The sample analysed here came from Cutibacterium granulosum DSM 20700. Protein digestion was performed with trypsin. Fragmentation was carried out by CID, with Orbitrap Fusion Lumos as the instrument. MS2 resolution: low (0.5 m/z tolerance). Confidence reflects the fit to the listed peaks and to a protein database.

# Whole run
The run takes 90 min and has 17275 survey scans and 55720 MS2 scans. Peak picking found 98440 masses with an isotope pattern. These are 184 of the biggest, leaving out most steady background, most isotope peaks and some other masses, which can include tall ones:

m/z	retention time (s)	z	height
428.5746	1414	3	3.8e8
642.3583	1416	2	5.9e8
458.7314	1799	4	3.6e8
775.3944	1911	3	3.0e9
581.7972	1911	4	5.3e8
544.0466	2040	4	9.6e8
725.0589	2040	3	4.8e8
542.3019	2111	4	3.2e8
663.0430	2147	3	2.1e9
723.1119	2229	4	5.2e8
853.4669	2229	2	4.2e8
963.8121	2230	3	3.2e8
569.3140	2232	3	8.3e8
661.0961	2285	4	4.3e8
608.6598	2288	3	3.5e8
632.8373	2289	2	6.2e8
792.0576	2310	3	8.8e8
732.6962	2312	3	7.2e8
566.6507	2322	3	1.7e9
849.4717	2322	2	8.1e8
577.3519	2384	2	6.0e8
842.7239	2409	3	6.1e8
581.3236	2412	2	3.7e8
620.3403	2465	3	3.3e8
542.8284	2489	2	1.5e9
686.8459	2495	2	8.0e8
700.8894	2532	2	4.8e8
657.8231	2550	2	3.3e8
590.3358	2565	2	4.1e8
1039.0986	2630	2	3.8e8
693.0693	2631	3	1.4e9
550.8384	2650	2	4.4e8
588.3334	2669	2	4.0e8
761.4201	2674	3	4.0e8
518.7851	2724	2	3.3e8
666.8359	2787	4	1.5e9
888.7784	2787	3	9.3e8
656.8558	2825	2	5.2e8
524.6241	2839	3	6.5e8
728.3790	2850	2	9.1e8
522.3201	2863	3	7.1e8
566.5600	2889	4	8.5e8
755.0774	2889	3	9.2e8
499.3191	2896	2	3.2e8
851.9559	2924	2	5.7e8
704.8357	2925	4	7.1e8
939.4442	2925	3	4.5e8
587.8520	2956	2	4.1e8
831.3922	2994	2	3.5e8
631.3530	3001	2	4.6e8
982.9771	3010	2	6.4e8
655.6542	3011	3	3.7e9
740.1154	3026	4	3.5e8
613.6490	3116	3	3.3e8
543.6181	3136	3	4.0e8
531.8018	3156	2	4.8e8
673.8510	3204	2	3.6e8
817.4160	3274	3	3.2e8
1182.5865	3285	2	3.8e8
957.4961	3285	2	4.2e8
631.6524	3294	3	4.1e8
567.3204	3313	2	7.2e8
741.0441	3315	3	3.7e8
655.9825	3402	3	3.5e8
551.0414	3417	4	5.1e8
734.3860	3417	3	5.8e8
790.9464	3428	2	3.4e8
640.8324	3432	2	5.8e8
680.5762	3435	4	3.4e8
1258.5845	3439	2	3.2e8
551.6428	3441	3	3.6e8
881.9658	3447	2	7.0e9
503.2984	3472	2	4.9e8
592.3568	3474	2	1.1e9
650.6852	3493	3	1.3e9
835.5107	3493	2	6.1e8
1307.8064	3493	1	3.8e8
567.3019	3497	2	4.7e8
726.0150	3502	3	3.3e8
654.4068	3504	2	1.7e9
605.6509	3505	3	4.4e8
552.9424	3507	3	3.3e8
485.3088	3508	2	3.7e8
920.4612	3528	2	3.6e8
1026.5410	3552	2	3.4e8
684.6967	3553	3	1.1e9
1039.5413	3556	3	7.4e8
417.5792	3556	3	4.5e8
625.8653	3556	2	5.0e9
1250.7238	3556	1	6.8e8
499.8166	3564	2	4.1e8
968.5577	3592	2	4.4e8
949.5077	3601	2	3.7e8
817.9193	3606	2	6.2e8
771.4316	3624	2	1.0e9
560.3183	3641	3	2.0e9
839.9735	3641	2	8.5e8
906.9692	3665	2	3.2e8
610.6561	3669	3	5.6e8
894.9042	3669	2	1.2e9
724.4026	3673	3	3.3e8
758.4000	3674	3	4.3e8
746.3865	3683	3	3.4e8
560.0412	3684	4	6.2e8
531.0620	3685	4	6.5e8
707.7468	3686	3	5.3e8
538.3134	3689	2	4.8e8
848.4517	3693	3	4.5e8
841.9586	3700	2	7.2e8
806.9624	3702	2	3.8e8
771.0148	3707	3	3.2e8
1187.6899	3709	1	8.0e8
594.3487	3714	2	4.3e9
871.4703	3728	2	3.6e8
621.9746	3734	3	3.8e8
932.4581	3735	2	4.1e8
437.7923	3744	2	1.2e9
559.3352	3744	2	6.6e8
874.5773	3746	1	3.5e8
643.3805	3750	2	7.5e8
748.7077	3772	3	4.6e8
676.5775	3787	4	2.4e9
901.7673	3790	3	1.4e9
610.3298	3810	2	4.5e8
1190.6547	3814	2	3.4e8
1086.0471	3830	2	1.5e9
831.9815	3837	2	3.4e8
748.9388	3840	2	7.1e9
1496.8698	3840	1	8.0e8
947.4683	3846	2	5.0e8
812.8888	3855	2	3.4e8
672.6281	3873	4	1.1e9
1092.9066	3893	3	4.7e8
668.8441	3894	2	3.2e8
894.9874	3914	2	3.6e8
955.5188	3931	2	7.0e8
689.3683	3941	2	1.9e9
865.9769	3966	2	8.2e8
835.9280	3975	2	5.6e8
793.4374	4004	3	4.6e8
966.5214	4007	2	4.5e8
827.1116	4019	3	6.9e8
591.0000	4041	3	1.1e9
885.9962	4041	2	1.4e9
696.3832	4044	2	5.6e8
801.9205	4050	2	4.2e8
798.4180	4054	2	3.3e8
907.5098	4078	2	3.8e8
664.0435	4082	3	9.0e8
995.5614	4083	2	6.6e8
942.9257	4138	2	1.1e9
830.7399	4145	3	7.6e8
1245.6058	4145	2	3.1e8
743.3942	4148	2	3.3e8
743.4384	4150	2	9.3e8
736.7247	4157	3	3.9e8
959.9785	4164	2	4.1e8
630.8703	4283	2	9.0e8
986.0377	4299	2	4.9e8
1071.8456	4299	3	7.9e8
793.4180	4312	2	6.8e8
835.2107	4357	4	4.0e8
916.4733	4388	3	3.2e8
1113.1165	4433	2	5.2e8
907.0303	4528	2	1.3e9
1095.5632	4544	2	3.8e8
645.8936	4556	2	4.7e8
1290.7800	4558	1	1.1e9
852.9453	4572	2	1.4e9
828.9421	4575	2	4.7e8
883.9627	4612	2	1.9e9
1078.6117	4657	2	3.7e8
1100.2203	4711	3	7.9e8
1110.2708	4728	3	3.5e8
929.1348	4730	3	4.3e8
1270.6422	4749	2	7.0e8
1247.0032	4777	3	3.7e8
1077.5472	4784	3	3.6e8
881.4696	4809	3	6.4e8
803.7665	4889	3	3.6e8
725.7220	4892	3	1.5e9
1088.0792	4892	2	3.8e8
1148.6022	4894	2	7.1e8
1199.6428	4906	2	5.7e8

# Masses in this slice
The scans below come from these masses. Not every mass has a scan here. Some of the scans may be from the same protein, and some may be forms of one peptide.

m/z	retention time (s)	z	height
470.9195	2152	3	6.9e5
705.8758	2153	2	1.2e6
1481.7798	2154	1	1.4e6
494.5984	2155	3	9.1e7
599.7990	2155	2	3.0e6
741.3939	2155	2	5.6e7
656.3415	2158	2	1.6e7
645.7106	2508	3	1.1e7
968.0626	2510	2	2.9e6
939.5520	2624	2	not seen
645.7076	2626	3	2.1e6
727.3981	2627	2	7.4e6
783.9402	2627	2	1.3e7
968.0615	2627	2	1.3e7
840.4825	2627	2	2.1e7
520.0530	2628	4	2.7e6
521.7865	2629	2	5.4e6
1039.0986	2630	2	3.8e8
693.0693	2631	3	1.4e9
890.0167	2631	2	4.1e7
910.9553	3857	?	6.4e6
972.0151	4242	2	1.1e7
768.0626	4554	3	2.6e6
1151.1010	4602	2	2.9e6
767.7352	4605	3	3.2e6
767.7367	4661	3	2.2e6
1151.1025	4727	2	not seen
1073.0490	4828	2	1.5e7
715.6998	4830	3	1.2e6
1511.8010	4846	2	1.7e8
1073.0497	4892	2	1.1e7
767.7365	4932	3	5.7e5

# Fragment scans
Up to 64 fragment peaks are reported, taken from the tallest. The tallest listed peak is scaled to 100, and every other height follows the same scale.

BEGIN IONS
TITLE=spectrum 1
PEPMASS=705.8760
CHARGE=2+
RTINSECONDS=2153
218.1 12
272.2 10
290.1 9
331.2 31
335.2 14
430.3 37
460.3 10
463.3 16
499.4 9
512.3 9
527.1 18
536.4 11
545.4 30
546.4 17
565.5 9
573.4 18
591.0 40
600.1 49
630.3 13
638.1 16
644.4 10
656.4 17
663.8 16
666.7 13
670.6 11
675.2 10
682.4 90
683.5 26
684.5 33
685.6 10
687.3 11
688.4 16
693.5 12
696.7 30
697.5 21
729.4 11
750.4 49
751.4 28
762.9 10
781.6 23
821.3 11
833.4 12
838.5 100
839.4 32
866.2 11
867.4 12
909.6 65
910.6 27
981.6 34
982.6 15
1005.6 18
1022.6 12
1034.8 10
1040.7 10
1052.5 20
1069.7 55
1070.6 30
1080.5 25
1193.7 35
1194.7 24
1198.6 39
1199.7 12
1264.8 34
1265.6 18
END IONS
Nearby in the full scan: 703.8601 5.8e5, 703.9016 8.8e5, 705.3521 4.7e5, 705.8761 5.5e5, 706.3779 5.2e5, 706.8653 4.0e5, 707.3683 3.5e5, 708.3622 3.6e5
Call: VLEC[+57.0215]AGVHDVLAK (confidence 99%)
Protein: Small ribosomal subunit protein uS5 (rpsE, U1ETP5)
Ion assignments: y2 (218.1); y3 (331.2); y4 (430.3); y5 (545.4); b5 (573.4); y11(2+) (600.1); b6 (630.3); y12(2+) (656.4); y6 (682.4); y6 13C (683.5); b7 (729.4); y7 (781.6); y8 (838.5); y8 13C (839.4); y9 (909.6); y9 13C (910.6); b9 (981.6); b9 13C (982.6); y10-NH3 or a10 (1052.5); y10 (1069.7); y10 13C (1070.6); b10 (1080.5); b11 (1193.7); b11 13C (1194.7); y11 (1198.6); y11 13C (1199.7); b12 (1264.8); b12 13C (1265.6)

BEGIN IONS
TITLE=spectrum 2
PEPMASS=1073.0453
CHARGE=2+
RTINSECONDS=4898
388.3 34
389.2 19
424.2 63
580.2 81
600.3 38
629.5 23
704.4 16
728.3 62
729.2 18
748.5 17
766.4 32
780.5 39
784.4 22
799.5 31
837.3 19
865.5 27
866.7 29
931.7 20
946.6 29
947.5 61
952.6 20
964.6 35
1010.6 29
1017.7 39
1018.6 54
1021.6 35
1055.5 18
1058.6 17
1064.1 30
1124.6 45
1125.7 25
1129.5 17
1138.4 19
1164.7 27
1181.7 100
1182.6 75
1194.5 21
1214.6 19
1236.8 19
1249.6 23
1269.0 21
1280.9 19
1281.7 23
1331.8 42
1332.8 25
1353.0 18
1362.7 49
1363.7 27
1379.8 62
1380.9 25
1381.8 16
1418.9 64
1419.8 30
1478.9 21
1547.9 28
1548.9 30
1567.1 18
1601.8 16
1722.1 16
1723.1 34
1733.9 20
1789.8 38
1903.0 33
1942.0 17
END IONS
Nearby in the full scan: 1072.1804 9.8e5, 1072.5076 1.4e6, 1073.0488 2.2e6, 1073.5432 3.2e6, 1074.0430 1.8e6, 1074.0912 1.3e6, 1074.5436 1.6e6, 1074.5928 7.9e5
Call: FSFTALVVVGDGN[+0.9840]GTVGVGYGK (confidence 95%)
Protein: Small ribosomal subunit protein uS5 (rpsE, U1ETP5)
Ion assignments: y4 (424.2); y6 (580.2); b7-H2O (748.5); b7 (766.4); y8 (780.5); y9 (837.3); b8 (865.5); b9-H2O (946.6); y10 (952.6); b9 (964.6); b10 (1021.6); p-H2O(2+) (1064.1); y12 (1124.6); y12 13C (1125.7); y13 (1181.7); y13 13C (1182.6); y15-NH3 (1362.7); y15-NH3 13C (1363.7); y15 (1379.8); y15 13C (1380.9); y16 (1478.9); b16-H2O (1547.9); b20 (1942.0)

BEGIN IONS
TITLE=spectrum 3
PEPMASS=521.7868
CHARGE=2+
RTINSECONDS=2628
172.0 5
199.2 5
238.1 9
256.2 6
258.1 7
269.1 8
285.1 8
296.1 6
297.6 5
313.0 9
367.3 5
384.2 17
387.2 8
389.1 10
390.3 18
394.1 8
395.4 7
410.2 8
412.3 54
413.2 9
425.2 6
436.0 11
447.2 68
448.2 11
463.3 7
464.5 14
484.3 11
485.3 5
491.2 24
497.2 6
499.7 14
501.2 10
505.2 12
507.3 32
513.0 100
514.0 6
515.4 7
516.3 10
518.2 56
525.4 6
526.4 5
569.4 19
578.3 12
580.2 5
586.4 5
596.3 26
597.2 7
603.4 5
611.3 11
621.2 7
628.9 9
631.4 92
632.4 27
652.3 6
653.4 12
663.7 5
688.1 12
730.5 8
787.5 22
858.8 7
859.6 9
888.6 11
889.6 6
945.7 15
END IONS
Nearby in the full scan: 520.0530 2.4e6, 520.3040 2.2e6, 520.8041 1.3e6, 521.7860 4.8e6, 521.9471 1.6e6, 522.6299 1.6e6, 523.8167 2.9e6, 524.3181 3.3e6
Call: PGTGVIAGGSAR (confidence 99%)
Protein: Small ribosomal subunit protein uS5 (rpsE, U1ETP5)
Ion assignments: b3-H2O (238.1); b3 (256.2); a4 (285.1); b4-NH3 (296.1); a5 (384.2); y4 (390.3); b5 (412.3); b5 13C (413.2); y10-H2O(2+) (436.0); y5 (447.2); y5 13C (448.2); y11-H2O(2+) (464.5); b6-H2O (507.3); p-H2O(2+) (513.0); y6 (518.2); b6 (525.4); b7-H2O (578.3); b7 (596.3); b7 13C (597.2); y7 (631.4); y7 13C (632.4); b8 (653.4); y8 (730.5); y9 (787.5); y10 (888.6); y10 13C (889.6)

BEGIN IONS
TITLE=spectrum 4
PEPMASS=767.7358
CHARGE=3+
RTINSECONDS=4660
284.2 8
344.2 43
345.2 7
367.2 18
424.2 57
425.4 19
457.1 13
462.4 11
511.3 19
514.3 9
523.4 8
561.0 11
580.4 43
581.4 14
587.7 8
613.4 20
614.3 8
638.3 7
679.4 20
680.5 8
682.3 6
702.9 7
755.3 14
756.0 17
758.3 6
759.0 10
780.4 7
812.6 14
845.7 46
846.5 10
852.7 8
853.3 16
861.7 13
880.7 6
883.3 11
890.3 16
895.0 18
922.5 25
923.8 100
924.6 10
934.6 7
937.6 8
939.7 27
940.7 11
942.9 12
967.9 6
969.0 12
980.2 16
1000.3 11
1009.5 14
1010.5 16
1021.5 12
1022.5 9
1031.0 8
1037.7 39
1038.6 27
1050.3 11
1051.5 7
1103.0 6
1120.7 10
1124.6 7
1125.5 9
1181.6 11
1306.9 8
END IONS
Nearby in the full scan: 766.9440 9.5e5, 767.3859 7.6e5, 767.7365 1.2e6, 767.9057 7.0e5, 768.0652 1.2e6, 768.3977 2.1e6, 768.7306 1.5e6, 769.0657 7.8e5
Relative to scan 2, this peptide measures about 156.11 Da heavier. Recurring here: scan 2's y4, y6, y8, y12 and y13. Moved by the same mass: scan 2's b7 to 922.5 (b8 here), b8 to 1021.5 (b9 here), b9 to 1120.7 (b10 here).
Call: RFSFTALVVVGDGN[+0.9840]GTVGVGYGK (confidence 95%)
Protein: Small ribosomal subunit protein uS5 (rpsE, U1ETP5)
Ion assignments: y3 (367.2); y4 (424.2); y4 13C (425.4); b9(2+) (511.3); y5 (523.4); b10(2+) (561.0); y6 (580.4); y6 13C (581.4); y7 (679.4); y7 13C (680.5); y8 (780.4); b17-H2O(2+) (852.7); b17(2+) (861.7); b18(2+) (890.3); b8 (922.5); y10-H2O (934.6); b19(2+) (939.7); b20(2+) (967.9); y11 (1009.5); b9 (1021.5); b9 13C (1022.5); b10 (1120.7); y12 (1124.6); y13 (1181.6)

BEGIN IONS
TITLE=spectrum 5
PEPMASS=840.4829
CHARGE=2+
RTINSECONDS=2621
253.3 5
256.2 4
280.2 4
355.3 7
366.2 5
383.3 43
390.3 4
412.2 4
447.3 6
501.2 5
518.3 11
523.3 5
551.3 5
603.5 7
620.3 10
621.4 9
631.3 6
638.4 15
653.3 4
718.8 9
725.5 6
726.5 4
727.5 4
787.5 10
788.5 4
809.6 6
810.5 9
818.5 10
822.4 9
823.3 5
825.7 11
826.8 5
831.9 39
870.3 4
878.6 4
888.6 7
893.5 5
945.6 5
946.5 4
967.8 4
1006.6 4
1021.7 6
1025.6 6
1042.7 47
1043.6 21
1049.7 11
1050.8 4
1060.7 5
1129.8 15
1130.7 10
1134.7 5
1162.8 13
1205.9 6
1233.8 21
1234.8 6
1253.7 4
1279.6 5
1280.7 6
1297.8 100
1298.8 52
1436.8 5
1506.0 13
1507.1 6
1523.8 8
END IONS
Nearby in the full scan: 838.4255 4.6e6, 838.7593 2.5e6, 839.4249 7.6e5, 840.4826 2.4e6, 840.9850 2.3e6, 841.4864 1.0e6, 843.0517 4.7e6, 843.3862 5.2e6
Relative to scan 3, the neutral mass is about 637.39 Da heavier. The two peak together, so the shorter may have broken off the longer in the ion source. Shared peaks include scan 3's y4, y5, y6, y7, y9 and y10. Shifted by that mass: that scan's b3 to 893.5 (b9 here), b5 to 1049.7 (b11 here), b6 to 1162.8 (b12 here), b7 to 1233.8 (b13 here).
Call: LLRPASPGTGVIAGGSAR (confidence 99%)
Protein: Small ribosomal subunit protein uS5 (rpsE, U1ETP5)
Ion assignments: a3 (355.3); b3-NH3 (366.2); b3 (383.3); y4 (390.3); y5 (447.3); y6 (518.3); b5 (551.3); b6-H2O (620.3); y7 (631.3); b6 (638.4); y16(2+) (727.5); y9 (787.5); y9 13C (788.5); p-H2O(2+) (831.9); y10 (888.6); b9 (893.5); y11 (945.6); y11 13C (946.5); a11 (1021.7); y12-NH3 (1025.6); y12 (1042.7); y12 13C (1043.6); b11 (1049.7); b11 13C (1050.8); y13 (1129.8); y13 13C (1130.7); b12 (1162.8); a13 (1205.9); b13 (1233.8); b13 13C (1234.8); y15-NH3 (1280.7); y15 (1297.8); y15 13C (1298.8); y16-NH3 (1436.8); b17 (1506.0); b17 13C (1507.1)

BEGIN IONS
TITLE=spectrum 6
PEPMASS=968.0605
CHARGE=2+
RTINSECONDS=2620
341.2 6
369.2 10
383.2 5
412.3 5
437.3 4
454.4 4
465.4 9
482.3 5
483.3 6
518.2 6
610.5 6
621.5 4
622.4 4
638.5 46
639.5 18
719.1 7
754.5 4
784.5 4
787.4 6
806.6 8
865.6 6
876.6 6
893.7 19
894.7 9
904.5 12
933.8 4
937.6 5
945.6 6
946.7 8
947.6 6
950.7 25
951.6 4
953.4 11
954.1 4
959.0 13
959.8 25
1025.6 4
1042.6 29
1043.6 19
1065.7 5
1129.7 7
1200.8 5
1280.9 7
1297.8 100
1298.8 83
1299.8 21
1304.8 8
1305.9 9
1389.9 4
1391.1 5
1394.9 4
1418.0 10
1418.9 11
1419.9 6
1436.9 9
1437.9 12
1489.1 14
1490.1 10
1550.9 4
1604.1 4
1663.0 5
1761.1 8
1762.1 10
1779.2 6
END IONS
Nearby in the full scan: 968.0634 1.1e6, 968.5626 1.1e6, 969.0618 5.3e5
Against scan 5, this peptide measures about 255.16 Da heavier. The two peak together, so the shorter may have broken off the longer in the ion source. Shared peaks include scan 5's y6, y9, y11, y12, y13 and y15. Moved by the same mass: that scan's b3 to 638.5 (b6 here), b5 to 806.6 (b8 here), b6 to 893.7 (b9 here), b11 to 1304.8 (b14 here), b12 to 1418.0 (b15 here).
Call: GVVLLRPASPGTGVIAGGSAR (confidence 99%)
Protein: Small ribosomal subunit protein uS5 (rpsE, U1ETP5)
Ion assignments: b4 (369.2); a5 (454.4); b5 (482.3); y6 (518.2); a6 (610.5); b6-NH3 (621.5); b6 (638.5); b6 13C (639.5); y9 (787.4); b8 (806.6); a9 (865.6); b9-NH3 (876.6); b9 (893.7); b9 13C (894.7); y11 (945.6); p-H2O(2+) (959.0); y12-NH3 (1025.6); y12 (1042.6); y12 13C (1043.6); y13 (1129.7); y14 (1200.8); y15 (1297.8); y15 13C (1298.8); b14 (1304.8); a15 (1389.9); b15 (1418.0); y16-NH3 (1436.9); b16 (1489.1); b16 13C (1490.1); y18-NH3 (1663.0); y19-NH3 (1762.1); y19 (1779.2)

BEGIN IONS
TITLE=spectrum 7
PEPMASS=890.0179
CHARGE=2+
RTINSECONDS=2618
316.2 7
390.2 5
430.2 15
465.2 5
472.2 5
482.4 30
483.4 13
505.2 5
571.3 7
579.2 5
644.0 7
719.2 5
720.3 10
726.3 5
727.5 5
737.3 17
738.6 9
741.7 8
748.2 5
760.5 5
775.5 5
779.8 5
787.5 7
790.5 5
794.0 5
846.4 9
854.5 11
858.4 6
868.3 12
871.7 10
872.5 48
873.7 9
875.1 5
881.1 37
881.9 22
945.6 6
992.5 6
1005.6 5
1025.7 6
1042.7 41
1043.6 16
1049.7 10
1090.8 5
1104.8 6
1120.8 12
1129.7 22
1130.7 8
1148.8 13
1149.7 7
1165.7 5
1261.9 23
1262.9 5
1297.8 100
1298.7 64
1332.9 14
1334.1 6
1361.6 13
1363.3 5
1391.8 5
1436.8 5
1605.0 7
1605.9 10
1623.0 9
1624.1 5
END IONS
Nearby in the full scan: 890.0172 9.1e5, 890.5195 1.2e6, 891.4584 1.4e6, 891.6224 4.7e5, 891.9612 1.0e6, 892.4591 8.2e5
Compared with scan 5, this peptide measures about 99.07 Da heavier. Shared peaks include that scan's y4, y9, y11, y12, y13 and y15. Moved by the same mass: that scan's b3 to 482.4 (b4 here), b9 to 992.5 (b10 here), b11 to 1148.8 (b12 here), b12 to 1261.9 (b13 here), b13 to 1332.9 (b14 here).
Call: VLLRPASPGTGVIAGGSAR (confidence 99%)
Protein: Small ribosomal subunit protein uS5 (rpsE, U1ETP5)
Ion assignments: y3-NH3 (316.2); y4 (390.2); y5-NH3 (430.2); b4 (482.4); b4 13C (483.4); y9 (787.5); p-H2O(2+) (881.1); y11 (945.6); b10 (992.5); y12-NH3 (1025.7); y12 (1042.7); y12 13C (1043.6); b11 (1049.7); a12 (1120.8); y13 (1129.7); b12 (1148.8); b12 13C (1149.7); b13 (1261.9); b13 13C (1262.9); y15 (1297.8); y15 13C (1298.7); b14 (1332.9); b14 13C (1334.1); y16-NH3 (1436.8); b18 (1605.0)

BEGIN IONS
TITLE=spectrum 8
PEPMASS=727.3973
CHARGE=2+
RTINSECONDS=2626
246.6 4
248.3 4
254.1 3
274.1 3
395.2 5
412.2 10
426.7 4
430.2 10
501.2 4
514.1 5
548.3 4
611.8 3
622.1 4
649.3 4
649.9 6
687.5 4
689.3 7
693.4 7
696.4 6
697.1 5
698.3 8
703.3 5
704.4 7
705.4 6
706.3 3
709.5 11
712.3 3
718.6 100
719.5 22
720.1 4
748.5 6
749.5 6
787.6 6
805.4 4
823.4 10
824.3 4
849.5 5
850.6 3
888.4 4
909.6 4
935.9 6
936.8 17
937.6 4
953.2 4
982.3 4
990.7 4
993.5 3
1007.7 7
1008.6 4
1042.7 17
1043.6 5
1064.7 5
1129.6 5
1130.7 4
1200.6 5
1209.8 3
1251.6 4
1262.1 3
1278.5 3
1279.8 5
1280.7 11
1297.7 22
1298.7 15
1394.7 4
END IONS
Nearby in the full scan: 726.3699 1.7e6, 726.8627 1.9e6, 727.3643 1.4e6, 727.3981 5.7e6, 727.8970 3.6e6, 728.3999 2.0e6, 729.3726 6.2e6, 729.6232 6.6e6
Relative to scan 5, the neutral mass is about 226.17 Da lighter. The two peak together, so the shorter may have broken off the longer in the ion source. Shared peaks include scan 5's y9, y10, y12, y13 and y15. Moved by the same mass: that scan's b6 to 412.2 (b4 here), b11 to 823.4 (b9 here), b12 to 936.8 (b10 here), b13 to 1007.7 (b11 here).
Call: RPASPGTGVIAGGSAR (confidence 99%)
Protein: Small ribosomal subunit protein uS5 (rpsE, U1ETP5)
Ion assignments: b2 (254.1); b4-NH3 (395.2); b4 (412.2); y5-NH3 (430.2); y6-NH3 (501.2); b6-H2O (548.3); p-H2O(2+) (718.6); y9 (787.6); b9-H2O (805.4); b9 (823.4); b9 13C (824.3); y10 (888.4); b10 (936.8); b10 13C (937.6); b11-NH3 (990.7); b11 (1007.7); b11 13C (1008.6); y12 (1042.7); y12 13C (1043.6); b12 (1064.7); y13 (1129.6); y13 13C (1130.7); y14 (1200.6); y15-NH3 (1280.7); y15 (1297.7); y15 13C (1298.7)

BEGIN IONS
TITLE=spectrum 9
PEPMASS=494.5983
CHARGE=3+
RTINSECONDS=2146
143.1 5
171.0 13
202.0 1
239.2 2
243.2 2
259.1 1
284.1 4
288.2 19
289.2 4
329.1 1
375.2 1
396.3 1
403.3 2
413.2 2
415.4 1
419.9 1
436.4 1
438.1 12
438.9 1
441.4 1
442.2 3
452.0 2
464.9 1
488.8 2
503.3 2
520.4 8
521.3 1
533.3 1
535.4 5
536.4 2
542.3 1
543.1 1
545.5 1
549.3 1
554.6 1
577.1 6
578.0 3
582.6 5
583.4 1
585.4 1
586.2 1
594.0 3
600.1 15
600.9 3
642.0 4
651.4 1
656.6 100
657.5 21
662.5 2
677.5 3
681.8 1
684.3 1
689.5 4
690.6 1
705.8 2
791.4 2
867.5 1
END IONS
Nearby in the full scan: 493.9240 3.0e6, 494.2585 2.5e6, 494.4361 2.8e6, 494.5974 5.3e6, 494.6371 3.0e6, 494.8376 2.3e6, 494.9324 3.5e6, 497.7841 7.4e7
Call: AVLEC[+57.0215]AGVHDVLAK (confidence 90%)
Protein: Small ribosomal subunit protein uS5 (rpsE, U1ETP5)
Ion assignments: a2 (143.1); b2 (171.0); b3 (284.1); y12(3+) (438.1); p-H2O(3+) (488.8); y10(2+) (535.4); y11(2+) (600.1); y12(2+) (656.6)

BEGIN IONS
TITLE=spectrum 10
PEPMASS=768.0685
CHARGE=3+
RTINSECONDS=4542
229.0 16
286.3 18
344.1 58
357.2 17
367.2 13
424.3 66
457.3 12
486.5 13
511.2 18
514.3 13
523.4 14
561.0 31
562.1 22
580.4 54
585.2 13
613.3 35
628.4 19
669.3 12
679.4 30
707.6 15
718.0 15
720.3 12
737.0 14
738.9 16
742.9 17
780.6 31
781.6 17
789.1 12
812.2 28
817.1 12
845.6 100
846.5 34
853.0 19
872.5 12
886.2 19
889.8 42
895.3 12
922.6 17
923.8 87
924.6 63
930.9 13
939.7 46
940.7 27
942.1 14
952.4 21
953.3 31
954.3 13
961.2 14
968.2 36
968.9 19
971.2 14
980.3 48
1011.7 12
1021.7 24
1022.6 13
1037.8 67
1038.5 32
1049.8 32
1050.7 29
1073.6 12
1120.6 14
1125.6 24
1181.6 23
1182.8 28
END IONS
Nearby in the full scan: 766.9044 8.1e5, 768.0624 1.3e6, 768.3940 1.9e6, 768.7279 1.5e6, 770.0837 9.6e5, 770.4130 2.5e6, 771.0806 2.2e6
Call: RFSFTALVVVGDGN[+0.9840]GTVGVGYGK selected as M+1 (confidence 85%)
Protein: Small ribosomal subunit protein uS5 (rpsE, U1ETP5)
Ion assignments: b2-H2O (286.3); y3 (367.2); y4 (424.3); y5 (523.4); b10(2+) (561.0); y6 (580.4); y7 (679.4); y8 (780.6); y8 13C (781.6); b16(2+) (812.2); b18(2+) (889.8); b8 (922.6); b19(2+) (939.7); y10 (952.4); b20(2+) (968.2); b9 (1021.7); b9 13C (1022.6); b21(2+) (1049.8); b10 (1120.6); y13 (1181.6)

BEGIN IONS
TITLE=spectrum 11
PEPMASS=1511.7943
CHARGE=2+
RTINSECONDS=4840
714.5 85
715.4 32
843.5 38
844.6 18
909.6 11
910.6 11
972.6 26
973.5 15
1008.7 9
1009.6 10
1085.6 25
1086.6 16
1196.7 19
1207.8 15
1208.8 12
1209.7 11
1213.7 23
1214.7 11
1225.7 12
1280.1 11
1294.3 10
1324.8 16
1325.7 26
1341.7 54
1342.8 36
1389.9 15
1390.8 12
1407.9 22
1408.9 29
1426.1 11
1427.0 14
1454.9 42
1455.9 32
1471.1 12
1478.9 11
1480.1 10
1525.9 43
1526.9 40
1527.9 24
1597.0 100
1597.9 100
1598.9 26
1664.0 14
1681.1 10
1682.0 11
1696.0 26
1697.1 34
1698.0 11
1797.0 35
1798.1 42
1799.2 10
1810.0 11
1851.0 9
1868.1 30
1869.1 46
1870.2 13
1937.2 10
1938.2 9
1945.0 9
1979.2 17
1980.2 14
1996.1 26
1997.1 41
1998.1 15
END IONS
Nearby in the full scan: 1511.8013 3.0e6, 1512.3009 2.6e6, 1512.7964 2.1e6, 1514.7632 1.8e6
Call: SLGSANAINVVQATVAALQ[+0.9840]QLEEPEEIAR (confidence 55%); else SLGSANAINVVQ[+0.9840]ATVAALQQLEEPEEIAR (confidence 10%); else SLGSANAINVVQATVAALQQLEEPEEIAR selected as M+1 (confidence 5%)
Protein: Small ribosomal subunit protein uS5 (rpsE, U1ETP5), if the peptide is right
Ion assignments (top candidate): y6 or b8 (714.5); y7 (843.5); y7 13C (844.6); b10-H2O (909.6); b10-NH3 (910.6); y8 (972.6); y8 13C (973.5); b11-H2O (1008.7); b11-NH3 (1009.6); y9 (1085.6); y9 13C (1086.6); y10-NH3 (1196.7); b13-H2O (1207.8); b13-H2O 13C (1208.8); y10 (1213.7); y10 13C (1214.7); b13 (1225.7); y11-H2O (1324.8); y11-NH3 (1325.7); y11 (1342.8); b15-H2O (1407.9); b15-NH3 (1408.9); y12 (1455.9); b16-H2O (1478.9); b16-H2O 13C (1480.1); y13 (1526.9); y13 13C (1527.9); y14 (1597.9); y14 13C (1598.9); b18-NH3 (1664.0); b18 (1681.1); b18 13C (1682.0); y15 (1697.1); y15 13C (1698.0); b19 (1810.0); y17-H2O (1851.0); y17 (1869.1); y17 13C (1870.2); y18 (1997.1); y18 13C (1998.1)

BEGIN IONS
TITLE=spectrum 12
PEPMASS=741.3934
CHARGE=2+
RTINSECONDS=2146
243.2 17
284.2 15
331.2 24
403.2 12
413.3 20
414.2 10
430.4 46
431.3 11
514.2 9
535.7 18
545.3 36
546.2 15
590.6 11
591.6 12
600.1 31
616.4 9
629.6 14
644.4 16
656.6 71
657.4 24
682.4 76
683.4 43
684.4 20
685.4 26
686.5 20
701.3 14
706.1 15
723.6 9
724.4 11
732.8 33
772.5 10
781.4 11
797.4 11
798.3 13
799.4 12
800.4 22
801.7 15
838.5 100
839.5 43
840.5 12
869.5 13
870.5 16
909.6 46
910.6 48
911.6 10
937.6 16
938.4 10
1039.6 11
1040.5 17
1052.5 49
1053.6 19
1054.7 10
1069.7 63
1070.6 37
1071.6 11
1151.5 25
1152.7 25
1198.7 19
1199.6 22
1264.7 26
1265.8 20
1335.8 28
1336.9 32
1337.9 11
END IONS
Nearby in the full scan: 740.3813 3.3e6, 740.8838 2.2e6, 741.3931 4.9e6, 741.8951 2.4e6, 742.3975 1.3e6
Same neutral mass as scan 9, at another charge and at about the same time. Shared peaks include scan 9's b3, y11(2+) and y12(2+).
Call: AVLEC[+57.0215]AGVHDVLAK (confidence 99%)
Protein: Small ribosomal subunit protein uS5 (rpsE, U1ETP5)
Ion assignments: b3 (284.2); y3 (331.2); b4 (413.3); y4 (430.4); y4 13C (431.3); y5 (545.3); y5 13C (546.2); y11(2+) (600.1); a6 (616.4); b6 (644.4); y12(2+) (656.6); y6 (682.4); y6 13C (683.4); b7 (701.3); y13(2+) (706.1); p-H2O(2+) (732.8); a8 (772.5); y7 (781.4); b8 (800.4); y8 (838.5); y8 13C (839.5); y9 (909.6); b9 (937.6); b9 13C (938.4); b10 (1052.5); b10 13C (1053.6); y10 (1069.7); y10 13C (1070.6); b11 (1151.5); y11 (1198.7); b12 (1264.7); b12 13C (1265.8); b13 (1335.8)

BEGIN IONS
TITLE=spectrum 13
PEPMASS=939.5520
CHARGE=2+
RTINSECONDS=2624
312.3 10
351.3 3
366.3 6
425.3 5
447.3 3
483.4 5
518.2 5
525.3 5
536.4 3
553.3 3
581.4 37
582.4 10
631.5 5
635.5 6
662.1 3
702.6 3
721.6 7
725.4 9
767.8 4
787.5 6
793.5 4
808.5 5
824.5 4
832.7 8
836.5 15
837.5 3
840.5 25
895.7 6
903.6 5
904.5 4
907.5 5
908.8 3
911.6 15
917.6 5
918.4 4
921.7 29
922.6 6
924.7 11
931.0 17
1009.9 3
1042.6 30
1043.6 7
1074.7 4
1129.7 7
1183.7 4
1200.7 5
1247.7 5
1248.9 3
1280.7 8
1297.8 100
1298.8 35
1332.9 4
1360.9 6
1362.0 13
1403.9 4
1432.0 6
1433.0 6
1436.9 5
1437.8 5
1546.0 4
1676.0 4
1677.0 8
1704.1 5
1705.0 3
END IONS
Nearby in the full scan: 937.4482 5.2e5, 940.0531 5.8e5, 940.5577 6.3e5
Compared with scan 6, this peptide measures about 57.02 Da lighter. The peaks in common include scan 6's y6, y9, y12, y13, y14 and y15. Shifted by that mass: scan 6's b4 to 312.3 (b3 here), b5 to 425.3 (b4 here), b6 to 581.4 (b5 here), b9 to 836.5 (b8 here), b14 to 1247.7 (b13 here).
Call: VVLLRPASPGTGVIAGGSAR (confidence 99%)
Protein: Small ribosomal subunit protein uS5 (rpsE, U1ETP5)
Ion assignments: b3 (312.3); b4 (425.3); y5 (447.3); y6 (518.2); b5 (581.4); b5 13C (582.4); a7 (721.6); y9 (787.5); a8 (808.5); b8 (836.5); b8 13C (837.5); y18(2+) (840.5); y12 (1042.6); y12 13C (1043.6); b11-NH3 (1074.7); y13 (1129.7); y14 (1200.7); b13 (1247.7); b13 13C (1248.9); y15-NH3 (1280.7); y15 (1297.8); y15 13C (1298.8); a14 (1332.9); b14 (1360.9); a15 (1403.9); b15 (1432.0); b17 (1546.0); a19 (1676.0); b19 (1704.1); b19 13C (1705.0)

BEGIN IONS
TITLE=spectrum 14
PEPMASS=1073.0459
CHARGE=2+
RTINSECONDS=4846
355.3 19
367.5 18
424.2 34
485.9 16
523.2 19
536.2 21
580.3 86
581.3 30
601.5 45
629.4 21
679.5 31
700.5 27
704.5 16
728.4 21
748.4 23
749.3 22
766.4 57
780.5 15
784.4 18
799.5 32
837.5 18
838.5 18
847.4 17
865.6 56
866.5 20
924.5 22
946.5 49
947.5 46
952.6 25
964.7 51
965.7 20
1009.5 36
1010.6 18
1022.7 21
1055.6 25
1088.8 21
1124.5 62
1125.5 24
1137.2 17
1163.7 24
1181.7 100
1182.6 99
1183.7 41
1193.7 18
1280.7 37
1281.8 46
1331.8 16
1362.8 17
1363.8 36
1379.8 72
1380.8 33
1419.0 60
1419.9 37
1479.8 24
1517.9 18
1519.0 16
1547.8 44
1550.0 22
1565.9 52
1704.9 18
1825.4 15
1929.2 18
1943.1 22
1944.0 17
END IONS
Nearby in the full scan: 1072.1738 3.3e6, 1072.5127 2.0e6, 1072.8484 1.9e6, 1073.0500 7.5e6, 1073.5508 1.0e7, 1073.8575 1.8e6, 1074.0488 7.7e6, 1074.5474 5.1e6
The same precursor as scan 2. Recurring here: that scan's y4, y6, y8, y9, y10, y12, y13 and y15.
Call: FSFTALVVVGDGN[+0.9840]GTVGVGYGK (confidence 95%)
Protein: Small ribosomal subunit protein uS5 (rpsE, U1ETP5)
Ion assignments: y3 (367.5); y4 (424.2); y5 (523.2); b5-H2O (536.2); y6 (580.3); y6 13C (581.3); y7 (679.5); b7-H2O (748.4); b7 (766.4); y8 (780.5); y9 (837.5); b8-H2O (847.4); b8 (865.6); b8 13C (866.5); b9-H2O (946.5); y10 (952.6); b9 (964.7); b9 13C (965.7); y11 (1009.5); y11 13C (1010.6); y12 (1124.5); y12 13C (1125.5); y13-H2O (1163.7); y13 (1181.7); b12 (1193.7); y14 (1280.7); y15-NH3 (1362.8); y15 (1379.8); y15 13C (1380.8); b16-H2O (1547.8); b16 (1565.9); b18-NH3 (1704.9)

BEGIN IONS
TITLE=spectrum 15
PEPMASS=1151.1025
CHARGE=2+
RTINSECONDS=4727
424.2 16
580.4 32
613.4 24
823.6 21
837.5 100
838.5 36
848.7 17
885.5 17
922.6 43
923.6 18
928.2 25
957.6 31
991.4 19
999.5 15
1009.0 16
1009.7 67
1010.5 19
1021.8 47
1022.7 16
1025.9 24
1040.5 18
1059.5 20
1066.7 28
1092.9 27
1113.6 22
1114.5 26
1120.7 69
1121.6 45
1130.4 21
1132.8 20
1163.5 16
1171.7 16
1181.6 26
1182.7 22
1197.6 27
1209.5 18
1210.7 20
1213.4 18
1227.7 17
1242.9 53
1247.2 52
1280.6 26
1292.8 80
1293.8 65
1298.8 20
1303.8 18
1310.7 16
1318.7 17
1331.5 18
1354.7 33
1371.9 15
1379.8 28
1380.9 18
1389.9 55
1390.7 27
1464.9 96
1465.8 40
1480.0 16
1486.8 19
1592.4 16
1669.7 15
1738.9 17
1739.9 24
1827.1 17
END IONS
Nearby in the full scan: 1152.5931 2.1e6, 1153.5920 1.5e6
The same neutral mass as scan 4, in a different charge state. Recurring here: that scan's b8, b9, b10, y4, y6, y11 and y13.
Call: RFSFTALVVVGDGN[+0.9840]GTVGVGYGK (confidence 90%)
Protein: Small ribosomal subunit protein uS5 (rpsE, U1ETP5)
Ion assignments: y4 (424.2); y6 (580.4); b7 (823.6); y9 (837.5); y9 13C (838.5); b8 (922.6); b8 13C (923.6); y11 (1009.7); y11 13C (1010.5); b9 (1021.8); b9 13C (1022.7); a10 (1092.9); b10 (1120.7); b10 13C (1121.6); y13 (1181.6); y13 13C (1182.7); y14 (1280.6); b12 (1292.8); b12 13C (1293.8); y15 (1379.8); y15 13C (1380.9); b14 (1464.9); b14 13C (1465.8)

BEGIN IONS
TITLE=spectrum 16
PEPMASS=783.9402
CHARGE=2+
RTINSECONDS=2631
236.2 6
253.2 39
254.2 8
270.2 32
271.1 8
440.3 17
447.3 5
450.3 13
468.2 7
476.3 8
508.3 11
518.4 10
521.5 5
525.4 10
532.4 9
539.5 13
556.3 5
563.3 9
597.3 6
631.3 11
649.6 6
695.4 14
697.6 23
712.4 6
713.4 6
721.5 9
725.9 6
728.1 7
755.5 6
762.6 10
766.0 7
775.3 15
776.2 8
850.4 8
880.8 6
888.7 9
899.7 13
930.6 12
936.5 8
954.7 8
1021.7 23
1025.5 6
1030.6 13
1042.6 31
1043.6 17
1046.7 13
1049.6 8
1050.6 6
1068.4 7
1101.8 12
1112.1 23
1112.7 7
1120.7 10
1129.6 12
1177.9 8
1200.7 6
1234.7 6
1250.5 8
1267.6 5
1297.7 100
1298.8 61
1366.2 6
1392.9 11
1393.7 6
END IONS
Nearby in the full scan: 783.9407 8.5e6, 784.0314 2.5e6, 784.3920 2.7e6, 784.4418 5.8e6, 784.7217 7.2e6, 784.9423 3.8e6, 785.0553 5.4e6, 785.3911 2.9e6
Relative to scan 5, the neutral mass is about 113.09 Da lighter. The two peak together, so the shorter may have broken off the longer in the ion source. Recurring here: that scan's y5, y6, y7, y10, y12, y13 and y15. Moved by the same mass: that scan's b3 to 270.2 (b2 here), b6 to 525.4 (b5 here), b11 to 936.5 (b10 here), b12 to 1049.6 (b11 here), b13 to 1120.7 (b12 here).
Call: LRPASPGTGVIAGGSAR (confidence 99%)
Protein: Small ribosomal subunit protein uS5 (rpsE, U1ETP5)
Ion assignments: b2-NH3 (253.2); b2 (270.2); y5 (447.3); b5-NH3 (508.3); y6 (518.4); b5 (525.4); y7 (631.3); y15(2+) (649.6); y8-H2O (712.4); y8-NH3 (713.4); b8-H2O (762.6); y10 (888.7); b10 (936.5); a11 (1021.7); y12-NH3 (1025.5); y12 (1042.6); y12 13C (1043.6); b11 (1049.6); b11 13C (1050.6); y13-NH3 (1112.7); b12 (1120.7); y13 (1129.6); y14 (1200.7); b14 (1234.7); y15 (1297.7); y15 13C (1298.8); b16 (1392.9)

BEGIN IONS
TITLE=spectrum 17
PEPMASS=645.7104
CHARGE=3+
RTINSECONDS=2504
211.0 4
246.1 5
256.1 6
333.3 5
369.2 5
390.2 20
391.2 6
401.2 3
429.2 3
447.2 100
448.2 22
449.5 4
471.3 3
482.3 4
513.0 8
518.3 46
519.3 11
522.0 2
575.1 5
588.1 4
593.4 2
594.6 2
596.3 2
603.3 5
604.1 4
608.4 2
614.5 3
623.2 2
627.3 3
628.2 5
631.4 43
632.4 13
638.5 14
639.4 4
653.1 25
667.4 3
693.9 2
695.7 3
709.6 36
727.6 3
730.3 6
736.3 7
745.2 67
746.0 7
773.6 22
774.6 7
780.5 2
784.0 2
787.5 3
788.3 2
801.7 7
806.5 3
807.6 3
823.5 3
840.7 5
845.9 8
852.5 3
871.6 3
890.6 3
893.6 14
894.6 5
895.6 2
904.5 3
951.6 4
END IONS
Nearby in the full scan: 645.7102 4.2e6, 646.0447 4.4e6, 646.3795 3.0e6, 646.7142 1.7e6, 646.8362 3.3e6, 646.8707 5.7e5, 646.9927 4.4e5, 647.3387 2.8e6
Same neutral mass as scan 6, in a different charge state, but 2 min earlier. Shared peaks include that scan's b4, b5, b6, b8, b9, y6 and y9.
Call: GVVLLRPASPGTGVIAGGSAR (confidence 99%)
Protein: Small ribosomal subunit protein uS5 (rpsE, U1ETP5)
Ion assignments: y2 (246.1); b3 (256.1); y3 (333.3); b4 (369.2); y4 (390.2); y4 13C (391.2); y5-H2O (429.2); y5 (447.2); y5 13C (448.2); b5 (482.3); y6 (518.3); y6 13C (519.3); y7 (631.4); y7 13C (632.4); b6 (638.5); b6 13C (639.4); b14(2+) (653.1); b15(2+) (709.6); y8 (730.3); b16(2+) (745.2); b17(2+) (773.6); y17(2+) (784.0); y9 (787.5); b8 (806.5); b9 (893.6); b9 13C (894.6)

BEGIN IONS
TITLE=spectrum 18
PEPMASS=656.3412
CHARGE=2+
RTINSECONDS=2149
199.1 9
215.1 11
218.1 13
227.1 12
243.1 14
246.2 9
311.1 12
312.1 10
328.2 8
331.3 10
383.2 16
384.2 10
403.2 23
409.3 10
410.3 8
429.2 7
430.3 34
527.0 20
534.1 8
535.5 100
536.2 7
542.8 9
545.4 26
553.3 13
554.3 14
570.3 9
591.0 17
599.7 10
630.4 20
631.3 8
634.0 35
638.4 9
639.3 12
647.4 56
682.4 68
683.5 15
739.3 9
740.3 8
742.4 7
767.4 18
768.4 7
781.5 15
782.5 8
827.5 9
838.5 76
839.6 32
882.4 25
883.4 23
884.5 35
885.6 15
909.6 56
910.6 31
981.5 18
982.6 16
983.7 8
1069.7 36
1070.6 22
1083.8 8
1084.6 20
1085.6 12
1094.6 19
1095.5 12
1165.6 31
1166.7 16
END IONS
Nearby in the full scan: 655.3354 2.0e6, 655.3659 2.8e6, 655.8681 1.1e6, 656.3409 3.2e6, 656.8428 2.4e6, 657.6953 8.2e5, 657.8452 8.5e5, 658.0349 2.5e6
Against scan 1, the neutral mass is about 99.07 Da lighter. Shared peaks include scan 1's y3, y4, y5, y6, y7, y8, y9 and y10. Moved by the same mass: scan 1's b7 to 630.4 (b6 here), b9 to 882.4 (b8 here), b10 to 981.5 (b9 here), b11 to 1094.6 (b10 here), b12 to 1165.6 (b11 here).
Call: LEC[+57.0215]AGVHDVLAK (confidence 99%)
Protein: Small ribosomal subunit protein uS5 (rpsE, U1ETP5)
Ion assignments: y2 (218.1); b2 (243.1); y3 (331.3); b3 (403.2); y4 (430.3); y10(2+) (535.5); y5 (545.4); b6 (630.4); b6 13C (631.3); p-H2O(2+) (647.4); y6 (682.4); y6 13C (683.5); b7 (767.4); b7 13C (768.4); y7 (781.5); y7 13C (782.5); y8 (838.5); y8 13C (839.6); b8 (882.4); y9 (909.6); y9 13C (910.6); b9 (981.5); y10 (1069.7); y10 13C (1070.6); b10 (1094.6); b10 13C (1095.5); b11 (1165.6); b11 13C (1166.7)

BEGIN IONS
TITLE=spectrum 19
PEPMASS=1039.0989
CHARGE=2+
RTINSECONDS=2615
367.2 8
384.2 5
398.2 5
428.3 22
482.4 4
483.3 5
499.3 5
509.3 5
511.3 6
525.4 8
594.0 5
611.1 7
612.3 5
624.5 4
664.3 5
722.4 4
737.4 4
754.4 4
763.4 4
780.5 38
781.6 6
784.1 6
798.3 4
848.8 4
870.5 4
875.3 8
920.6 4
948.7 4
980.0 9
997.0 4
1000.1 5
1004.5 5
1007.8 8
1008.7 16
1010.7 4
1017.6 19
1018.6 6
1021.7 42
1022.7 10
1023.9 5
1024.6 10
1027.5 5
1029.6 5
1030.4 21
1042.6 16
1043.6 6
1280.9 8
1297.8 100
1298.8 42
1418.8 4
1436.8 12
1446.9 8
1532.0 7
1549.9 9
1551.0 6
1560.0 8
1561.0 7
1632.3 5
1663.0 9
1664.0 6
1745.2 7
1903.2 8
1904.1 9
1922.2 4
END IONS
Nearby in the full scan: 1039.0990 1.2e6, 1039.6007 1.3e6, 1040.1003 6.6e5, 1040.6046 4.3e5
Relative to scan 17, this peptide measures about 142.07 Da heavier. The peaks in common include that scan's y17(2+). Moved by the same mass: scan 17's b3 to 398.2 (b5 here), b4 to 511.3 (b6 here), b5 to 624.5 (b7 here), b6 to 780.5 (b8 here), b8 to 948.7 (b10 here).
Call: AAGVVLLRPASPGTGVIAGGSAR (confidence 90%)
Protein: Small ribosomal subunit protein uS5 (rpsE, U1ETP5)
Ion assignments: b5 (398.2); a6 (483.3); b6 (511.3); b7 (624.5); b8-NH3 (763.4); b8 (780.5); b8 13C (781.6); y17(2+) (784.1); y10-H2O (870.5); a10 (920.6); b10 (948.7); b11-H2O (1017.6); y12-H2O (1024.6); p-H2O(2+) (1030.4); y12 (1042.6); y12 13C (1043.6); y15 (1297.8); y15 13C (1298.8); a16 (1418.8); y16-NH3 (1436.8); b16 (1446.9); a17 (1532.0); y17-NH3 (1549.9); y17-NH3 13C (1551.0); b17 (1560.0); b17 13C (1561.0); y18-NH3 (1663.0); y18-NH3 13C (1664.0); b22 (1903.2); b22 13C (1904.1)

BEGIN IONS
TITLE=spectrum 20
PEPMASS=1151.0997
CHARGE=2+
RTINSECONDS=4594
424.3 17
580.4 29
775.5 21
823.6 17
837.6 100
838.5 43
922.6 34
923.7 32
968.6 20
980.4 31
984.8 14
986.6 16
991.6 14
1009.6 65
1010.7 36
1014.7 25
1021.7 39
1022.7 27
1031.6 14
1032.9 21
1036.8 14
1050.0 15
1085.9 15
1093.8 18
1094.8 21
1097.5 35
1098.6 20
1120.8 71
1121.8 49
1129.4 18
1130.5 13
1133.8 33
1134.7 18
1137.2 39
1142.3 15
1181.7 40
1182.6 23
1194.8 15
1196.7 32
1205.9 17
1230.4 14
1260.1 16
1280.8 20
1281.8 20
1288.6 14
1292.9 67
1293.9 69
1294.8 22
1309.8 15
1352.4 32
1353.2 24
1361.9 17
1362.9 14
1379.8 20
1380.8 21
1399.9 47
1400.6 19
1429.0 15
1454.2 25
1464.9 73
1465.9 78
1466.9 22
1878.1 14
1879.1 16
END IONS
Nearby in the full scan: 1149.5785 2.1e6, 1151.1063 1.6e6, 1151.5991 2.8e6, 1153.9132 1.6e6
The same neutral mass as scan 4, in a different charge state. The peaks in common include scan 4's b8, b9, b10, y4, y6, y11 and y13.
Call: RFSFTALVVVGDGN[+0.9840]GTVGVGYGK (confidence 90%)
Protein: Small ribosomal subunit protein uS5 (rpsE, U1ETP5)
Ion assignments: y4 (424.3); y6 (580.4); b7 (823.6); y9 (837.6); y9 13C (838.5); b8 (922.6); y11-H2O (991.6); y11 (1009.6); y11 13C (1010.7); b9 (1021.7); b9 13C (1022.7); b10 (1120.8); b10 13C (1121.8); p-H2O(2+) (1142.3); y13 (1181.7); y13 13C (1182.6); y14 (1280.8); y14 13C (1281.8); b12 (1292.9); b12 13C (1293.9); y15 (1379.8); y15 13C (1380.8); b14 (1464.9); b14 13C (1465.9); b19 (1878.1); b19 13C (1879.1)

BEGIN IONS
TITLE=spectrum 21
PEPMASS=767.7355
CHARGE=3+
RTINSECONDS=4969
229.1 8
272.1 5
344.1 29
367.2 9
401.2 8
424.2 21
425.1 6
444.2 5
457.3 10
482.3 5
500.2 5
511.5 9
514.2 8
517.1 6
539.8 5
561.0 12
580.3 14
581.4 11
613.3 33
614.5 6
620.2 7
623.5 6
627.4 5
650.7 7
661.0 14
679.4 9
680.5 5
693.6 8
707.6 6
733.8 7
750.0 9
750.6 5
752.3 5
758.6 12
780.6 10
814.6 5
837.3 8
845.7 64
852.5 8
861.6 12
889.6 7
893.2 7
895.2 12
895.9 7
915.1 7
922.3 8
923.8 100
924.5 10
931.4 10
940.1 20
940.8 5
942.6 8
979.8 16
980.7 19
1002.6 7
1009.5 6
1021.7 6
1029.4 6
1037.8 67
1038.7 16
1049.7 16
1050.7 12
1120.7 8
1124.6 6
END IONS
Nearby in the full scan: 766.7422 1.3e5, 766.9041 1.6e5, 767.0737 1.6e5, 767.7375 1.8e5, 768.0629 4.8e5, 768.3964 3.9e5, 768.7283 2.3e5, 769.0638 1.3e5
Same neutral mass as scan 20, in a different charge state, but 6 min later. Recurring here: that scan's b8, b9, b10, y4, y6, y9 and y11.
Call: RFSFTALVVVGDGN[+0.9840]GTVGVGYGK (confidence 95%)
Protein: Small ribosomal subunit protein uS5 (rpsE, U1ETP5)
Ion assignments: y3 (367.2); y4 (424.2); y4 13C (425.1); b9(2+) (511.5); b10(2+) (561.0); y6 (580.3); y7 (679.4); y7 13C (680.5); y8 (780.6); y9 (837.3); b17(2+) (861.6); b8 (922.3); y11 (1009.5); b9 (1021.7); b21(2+) (1049.7); b10 (1120.7); y12 (1124.6)

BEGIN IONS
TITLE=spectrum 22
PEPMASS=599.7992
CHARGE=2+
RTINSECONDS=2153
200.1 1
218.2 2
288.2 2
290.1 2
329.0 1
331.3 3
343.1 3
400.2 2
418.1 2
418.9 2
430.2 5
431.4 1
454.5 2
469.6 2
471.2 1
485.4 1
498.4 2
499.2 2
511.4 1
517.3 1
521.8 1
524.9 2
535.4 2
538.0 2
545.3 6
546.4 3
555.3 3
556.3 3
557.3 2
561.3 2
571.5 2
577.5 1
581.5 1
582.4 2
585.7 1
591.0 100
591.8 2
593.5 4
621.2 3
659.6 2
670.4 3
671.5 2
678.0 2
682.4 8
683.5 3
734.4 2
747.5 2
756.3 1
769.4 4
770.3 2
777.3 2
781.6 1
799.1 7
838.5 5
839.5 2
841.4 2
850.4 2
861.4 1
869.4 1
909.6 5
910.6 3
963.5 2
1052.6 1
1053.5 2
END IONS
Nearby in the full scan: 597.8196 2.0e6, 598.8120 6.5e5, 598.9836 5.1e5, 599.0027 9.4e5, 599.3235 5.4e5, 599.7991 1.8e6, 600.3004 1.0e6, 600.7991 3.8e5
Against scan 18, the neutral mass is about 113.08 Da lighter. Shared peaks include that scan's y3, y4, y5, y6, y8, y9 and y10(2+). Moved by the same mass: scan 18's b8 to 769.4 (b7 here).
Call: EC[+57.0215]AGVHDVLAK (confidence 99%)
Protein: Small ribosomal subunit protein uS5 (rpsE, U1ETP5)
Ion assignments: y3 (331.3); b3-H2O (343.1); y4 (430.2); y4 13C (431.4); y10(2+) (535.4); y5 (545.3); p-H2O(2+) (591.0); y6 (682.4); y6 13C (683.5); b7 (769.4); b7 13C (770.3); y8 (838.5); y8 13C (839.5); y9 (909.6); y9 13C (910.6); b9-H2O (963.5)

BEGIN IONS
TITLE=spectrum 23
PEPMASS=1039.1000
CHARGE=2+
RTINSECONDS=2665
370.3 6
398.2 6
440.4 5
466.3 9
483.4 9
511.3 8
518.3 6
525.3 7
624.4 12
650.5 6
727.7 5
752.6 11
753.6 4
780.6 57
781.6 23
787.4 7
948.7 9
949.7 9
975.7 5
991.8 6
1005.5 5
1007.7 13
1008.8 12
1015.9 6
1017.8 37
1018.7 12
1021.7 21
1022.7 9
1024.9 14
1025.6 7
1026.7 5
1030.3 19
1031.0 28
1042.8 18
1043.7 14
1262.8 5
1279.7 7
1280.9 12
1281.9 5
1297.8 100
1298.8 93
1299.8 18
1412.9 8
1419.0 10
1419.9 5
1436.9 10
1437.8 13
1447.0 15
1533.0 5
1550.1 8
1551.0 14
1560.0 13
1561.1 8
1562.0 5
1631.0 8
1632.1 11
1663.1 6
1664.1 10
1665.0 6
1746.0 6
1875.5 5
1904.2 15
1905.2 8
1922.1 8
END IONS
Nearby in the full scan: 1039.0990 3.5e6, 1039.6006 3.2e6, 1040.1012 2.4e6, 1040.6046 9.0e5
The same precursor as scan 19. Recurring here: that scan's b6, b7, b8, b10, b16, b17, y12 and y15.
Call: AAGVVLLRPASPGTGVIAGGSAR (confidence 90%)
Protein: Small ribosomal subunit protein uS5 (rpsE, U1ETP5)
Ion assignments: a5 (370.3); b5 (398.2); a6 (483.4); b6 (511.3); y6 (518.3); b7 (624.4); y16(2+) (727.7); a8 (752.6); b8 (780.6); b8 13C (781.6); y9 (787.4); b10 (948.7); a11 (1007.7); b11-H2O (1017.8); y12-NH3 (1025.6); y12-NH3 13C (1026.7); p-H2O(2+) (1030.3); y12 (1042.8); y12 13C (1043.7); a14 (1262.8); y15-H2O (1279.7); y15 (1297.8); y15 13C (1298.8); a16 (1419.0); y16-NH3 (1436.9); b16 (1447.0); y17-NH3 (1550.1); b17 (1560.0); b17 13C (1561.1); b18 (1631.0); y18-NH3 (1663.1)

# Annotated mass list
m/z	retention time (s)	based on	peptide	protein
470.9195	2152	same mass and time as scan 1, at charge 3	VLEC[+57.0215]AGVHDVLAK	rpsE
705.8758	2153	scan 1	VLEC[+57.0215]AGVHDVLAK	rpsE
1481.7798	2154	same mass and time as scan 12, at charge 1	AVLEC[+57.0215]AGVHDVLAK	rpsE
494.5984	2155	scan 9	AVLEC[+57.0215]AGVHDVLAK	rpsE
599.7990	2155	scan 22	EC[+57.0215]AGVHDVLAK	rpsE
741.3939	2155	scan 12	AVLEC[+57.0215]AGVHDVLAK	rpsE
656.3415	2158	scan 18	LEC[+57.0215]AGVHDVLAK	rpsE
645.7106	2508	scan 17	GVVLLRPASPGTGVIAGGSAR	rpsE
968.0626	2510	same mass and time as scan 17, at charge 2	GVVLLRPASPGTGVIAGGSAR	rpsE
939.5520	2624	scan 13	VVLLRPASPGTGVIAGGSAR	rpsE
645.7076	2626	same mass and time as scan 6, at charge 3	GVVLLRPASPGTGVIAGGSAR	rpsE
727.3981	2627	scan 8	RPASPGTGVIAGGSAR	rpsE
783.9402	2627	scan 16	LRPASPGTGVIAGGSAR	rpsE
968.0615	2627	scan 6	GVVLLRPASPGTGVIAGGSAR	rpsE
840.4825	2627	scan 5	LLRPASPGTGVIAGGSAR	rpsE
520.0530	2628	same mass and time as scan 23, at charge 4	AAGVVLLRPASPGTGVIAGGSAR	rpsE
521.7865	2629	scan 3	PGTGVIAGGSAR	rpsE
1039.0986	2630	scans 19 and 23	AAGVVLLRPASPGTGVIAGGSAR	rpsE
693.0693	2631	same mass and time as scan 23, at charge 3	AAGVVLLRPASPGTGVIAGGSAR	rpsE
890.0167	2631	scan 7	VLLRPASPGTGVIAGGSAR	rpsE
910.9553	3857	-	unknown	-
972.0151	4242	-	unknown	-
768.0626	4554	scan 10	RFSFTALVVVGDGN[+0.9840]GTVGVGYGK selected as M+1	rpsE
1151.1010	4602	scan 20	RFSFTALVVVGDGN[+0.9840]GTVGVGYGK	rpsE
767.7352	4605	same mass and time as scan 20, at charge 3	RFSFTALVVVGDGN[+0.9840]GTVGVGYGK	rpsE
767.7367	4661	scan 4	RFSFTALVVVGDGN[+0.9840]GTVGVGYGK	rpsE
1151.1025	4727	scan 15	RFSFTALVVVGDGN[+0.9840]GTVGVGYGK	rpsE
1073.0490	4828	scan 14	FSFTALVVVGDGN[+0.9840]GTVGVGYGK	rpsE
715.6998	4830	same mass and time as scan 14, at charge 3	FSFTALVVVGDGN[+0.9840]GTVGVGYGK	rpsE
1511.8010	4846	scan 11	SLGSANAINVVQATVAALQ[+0.9840]QLEEPEEIAR (uncertain)	rpsE, if the peptide is right
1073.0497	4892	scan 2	FSFTALVVVGDGN[+0.9840]GTVGVGYGK	rpsE
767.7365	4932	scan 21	RFSFTALVVVGDGN[+0.9840]GTVGVGYGK	rpsE

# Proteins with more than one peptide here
- Scans 1, 2, 3, 4, 5, 6, 7, 8, 9, 10, 12, 13, 14, 15, 16, 17, 18, 19, 20, 21, 22 and 23: 14 peptides of Small ribosomal subunit protein uS5 (rpsE, U1ETP5). These scans cover residues 51-73 and 111-147 of its 212 residues. Scan 11 may belong here too.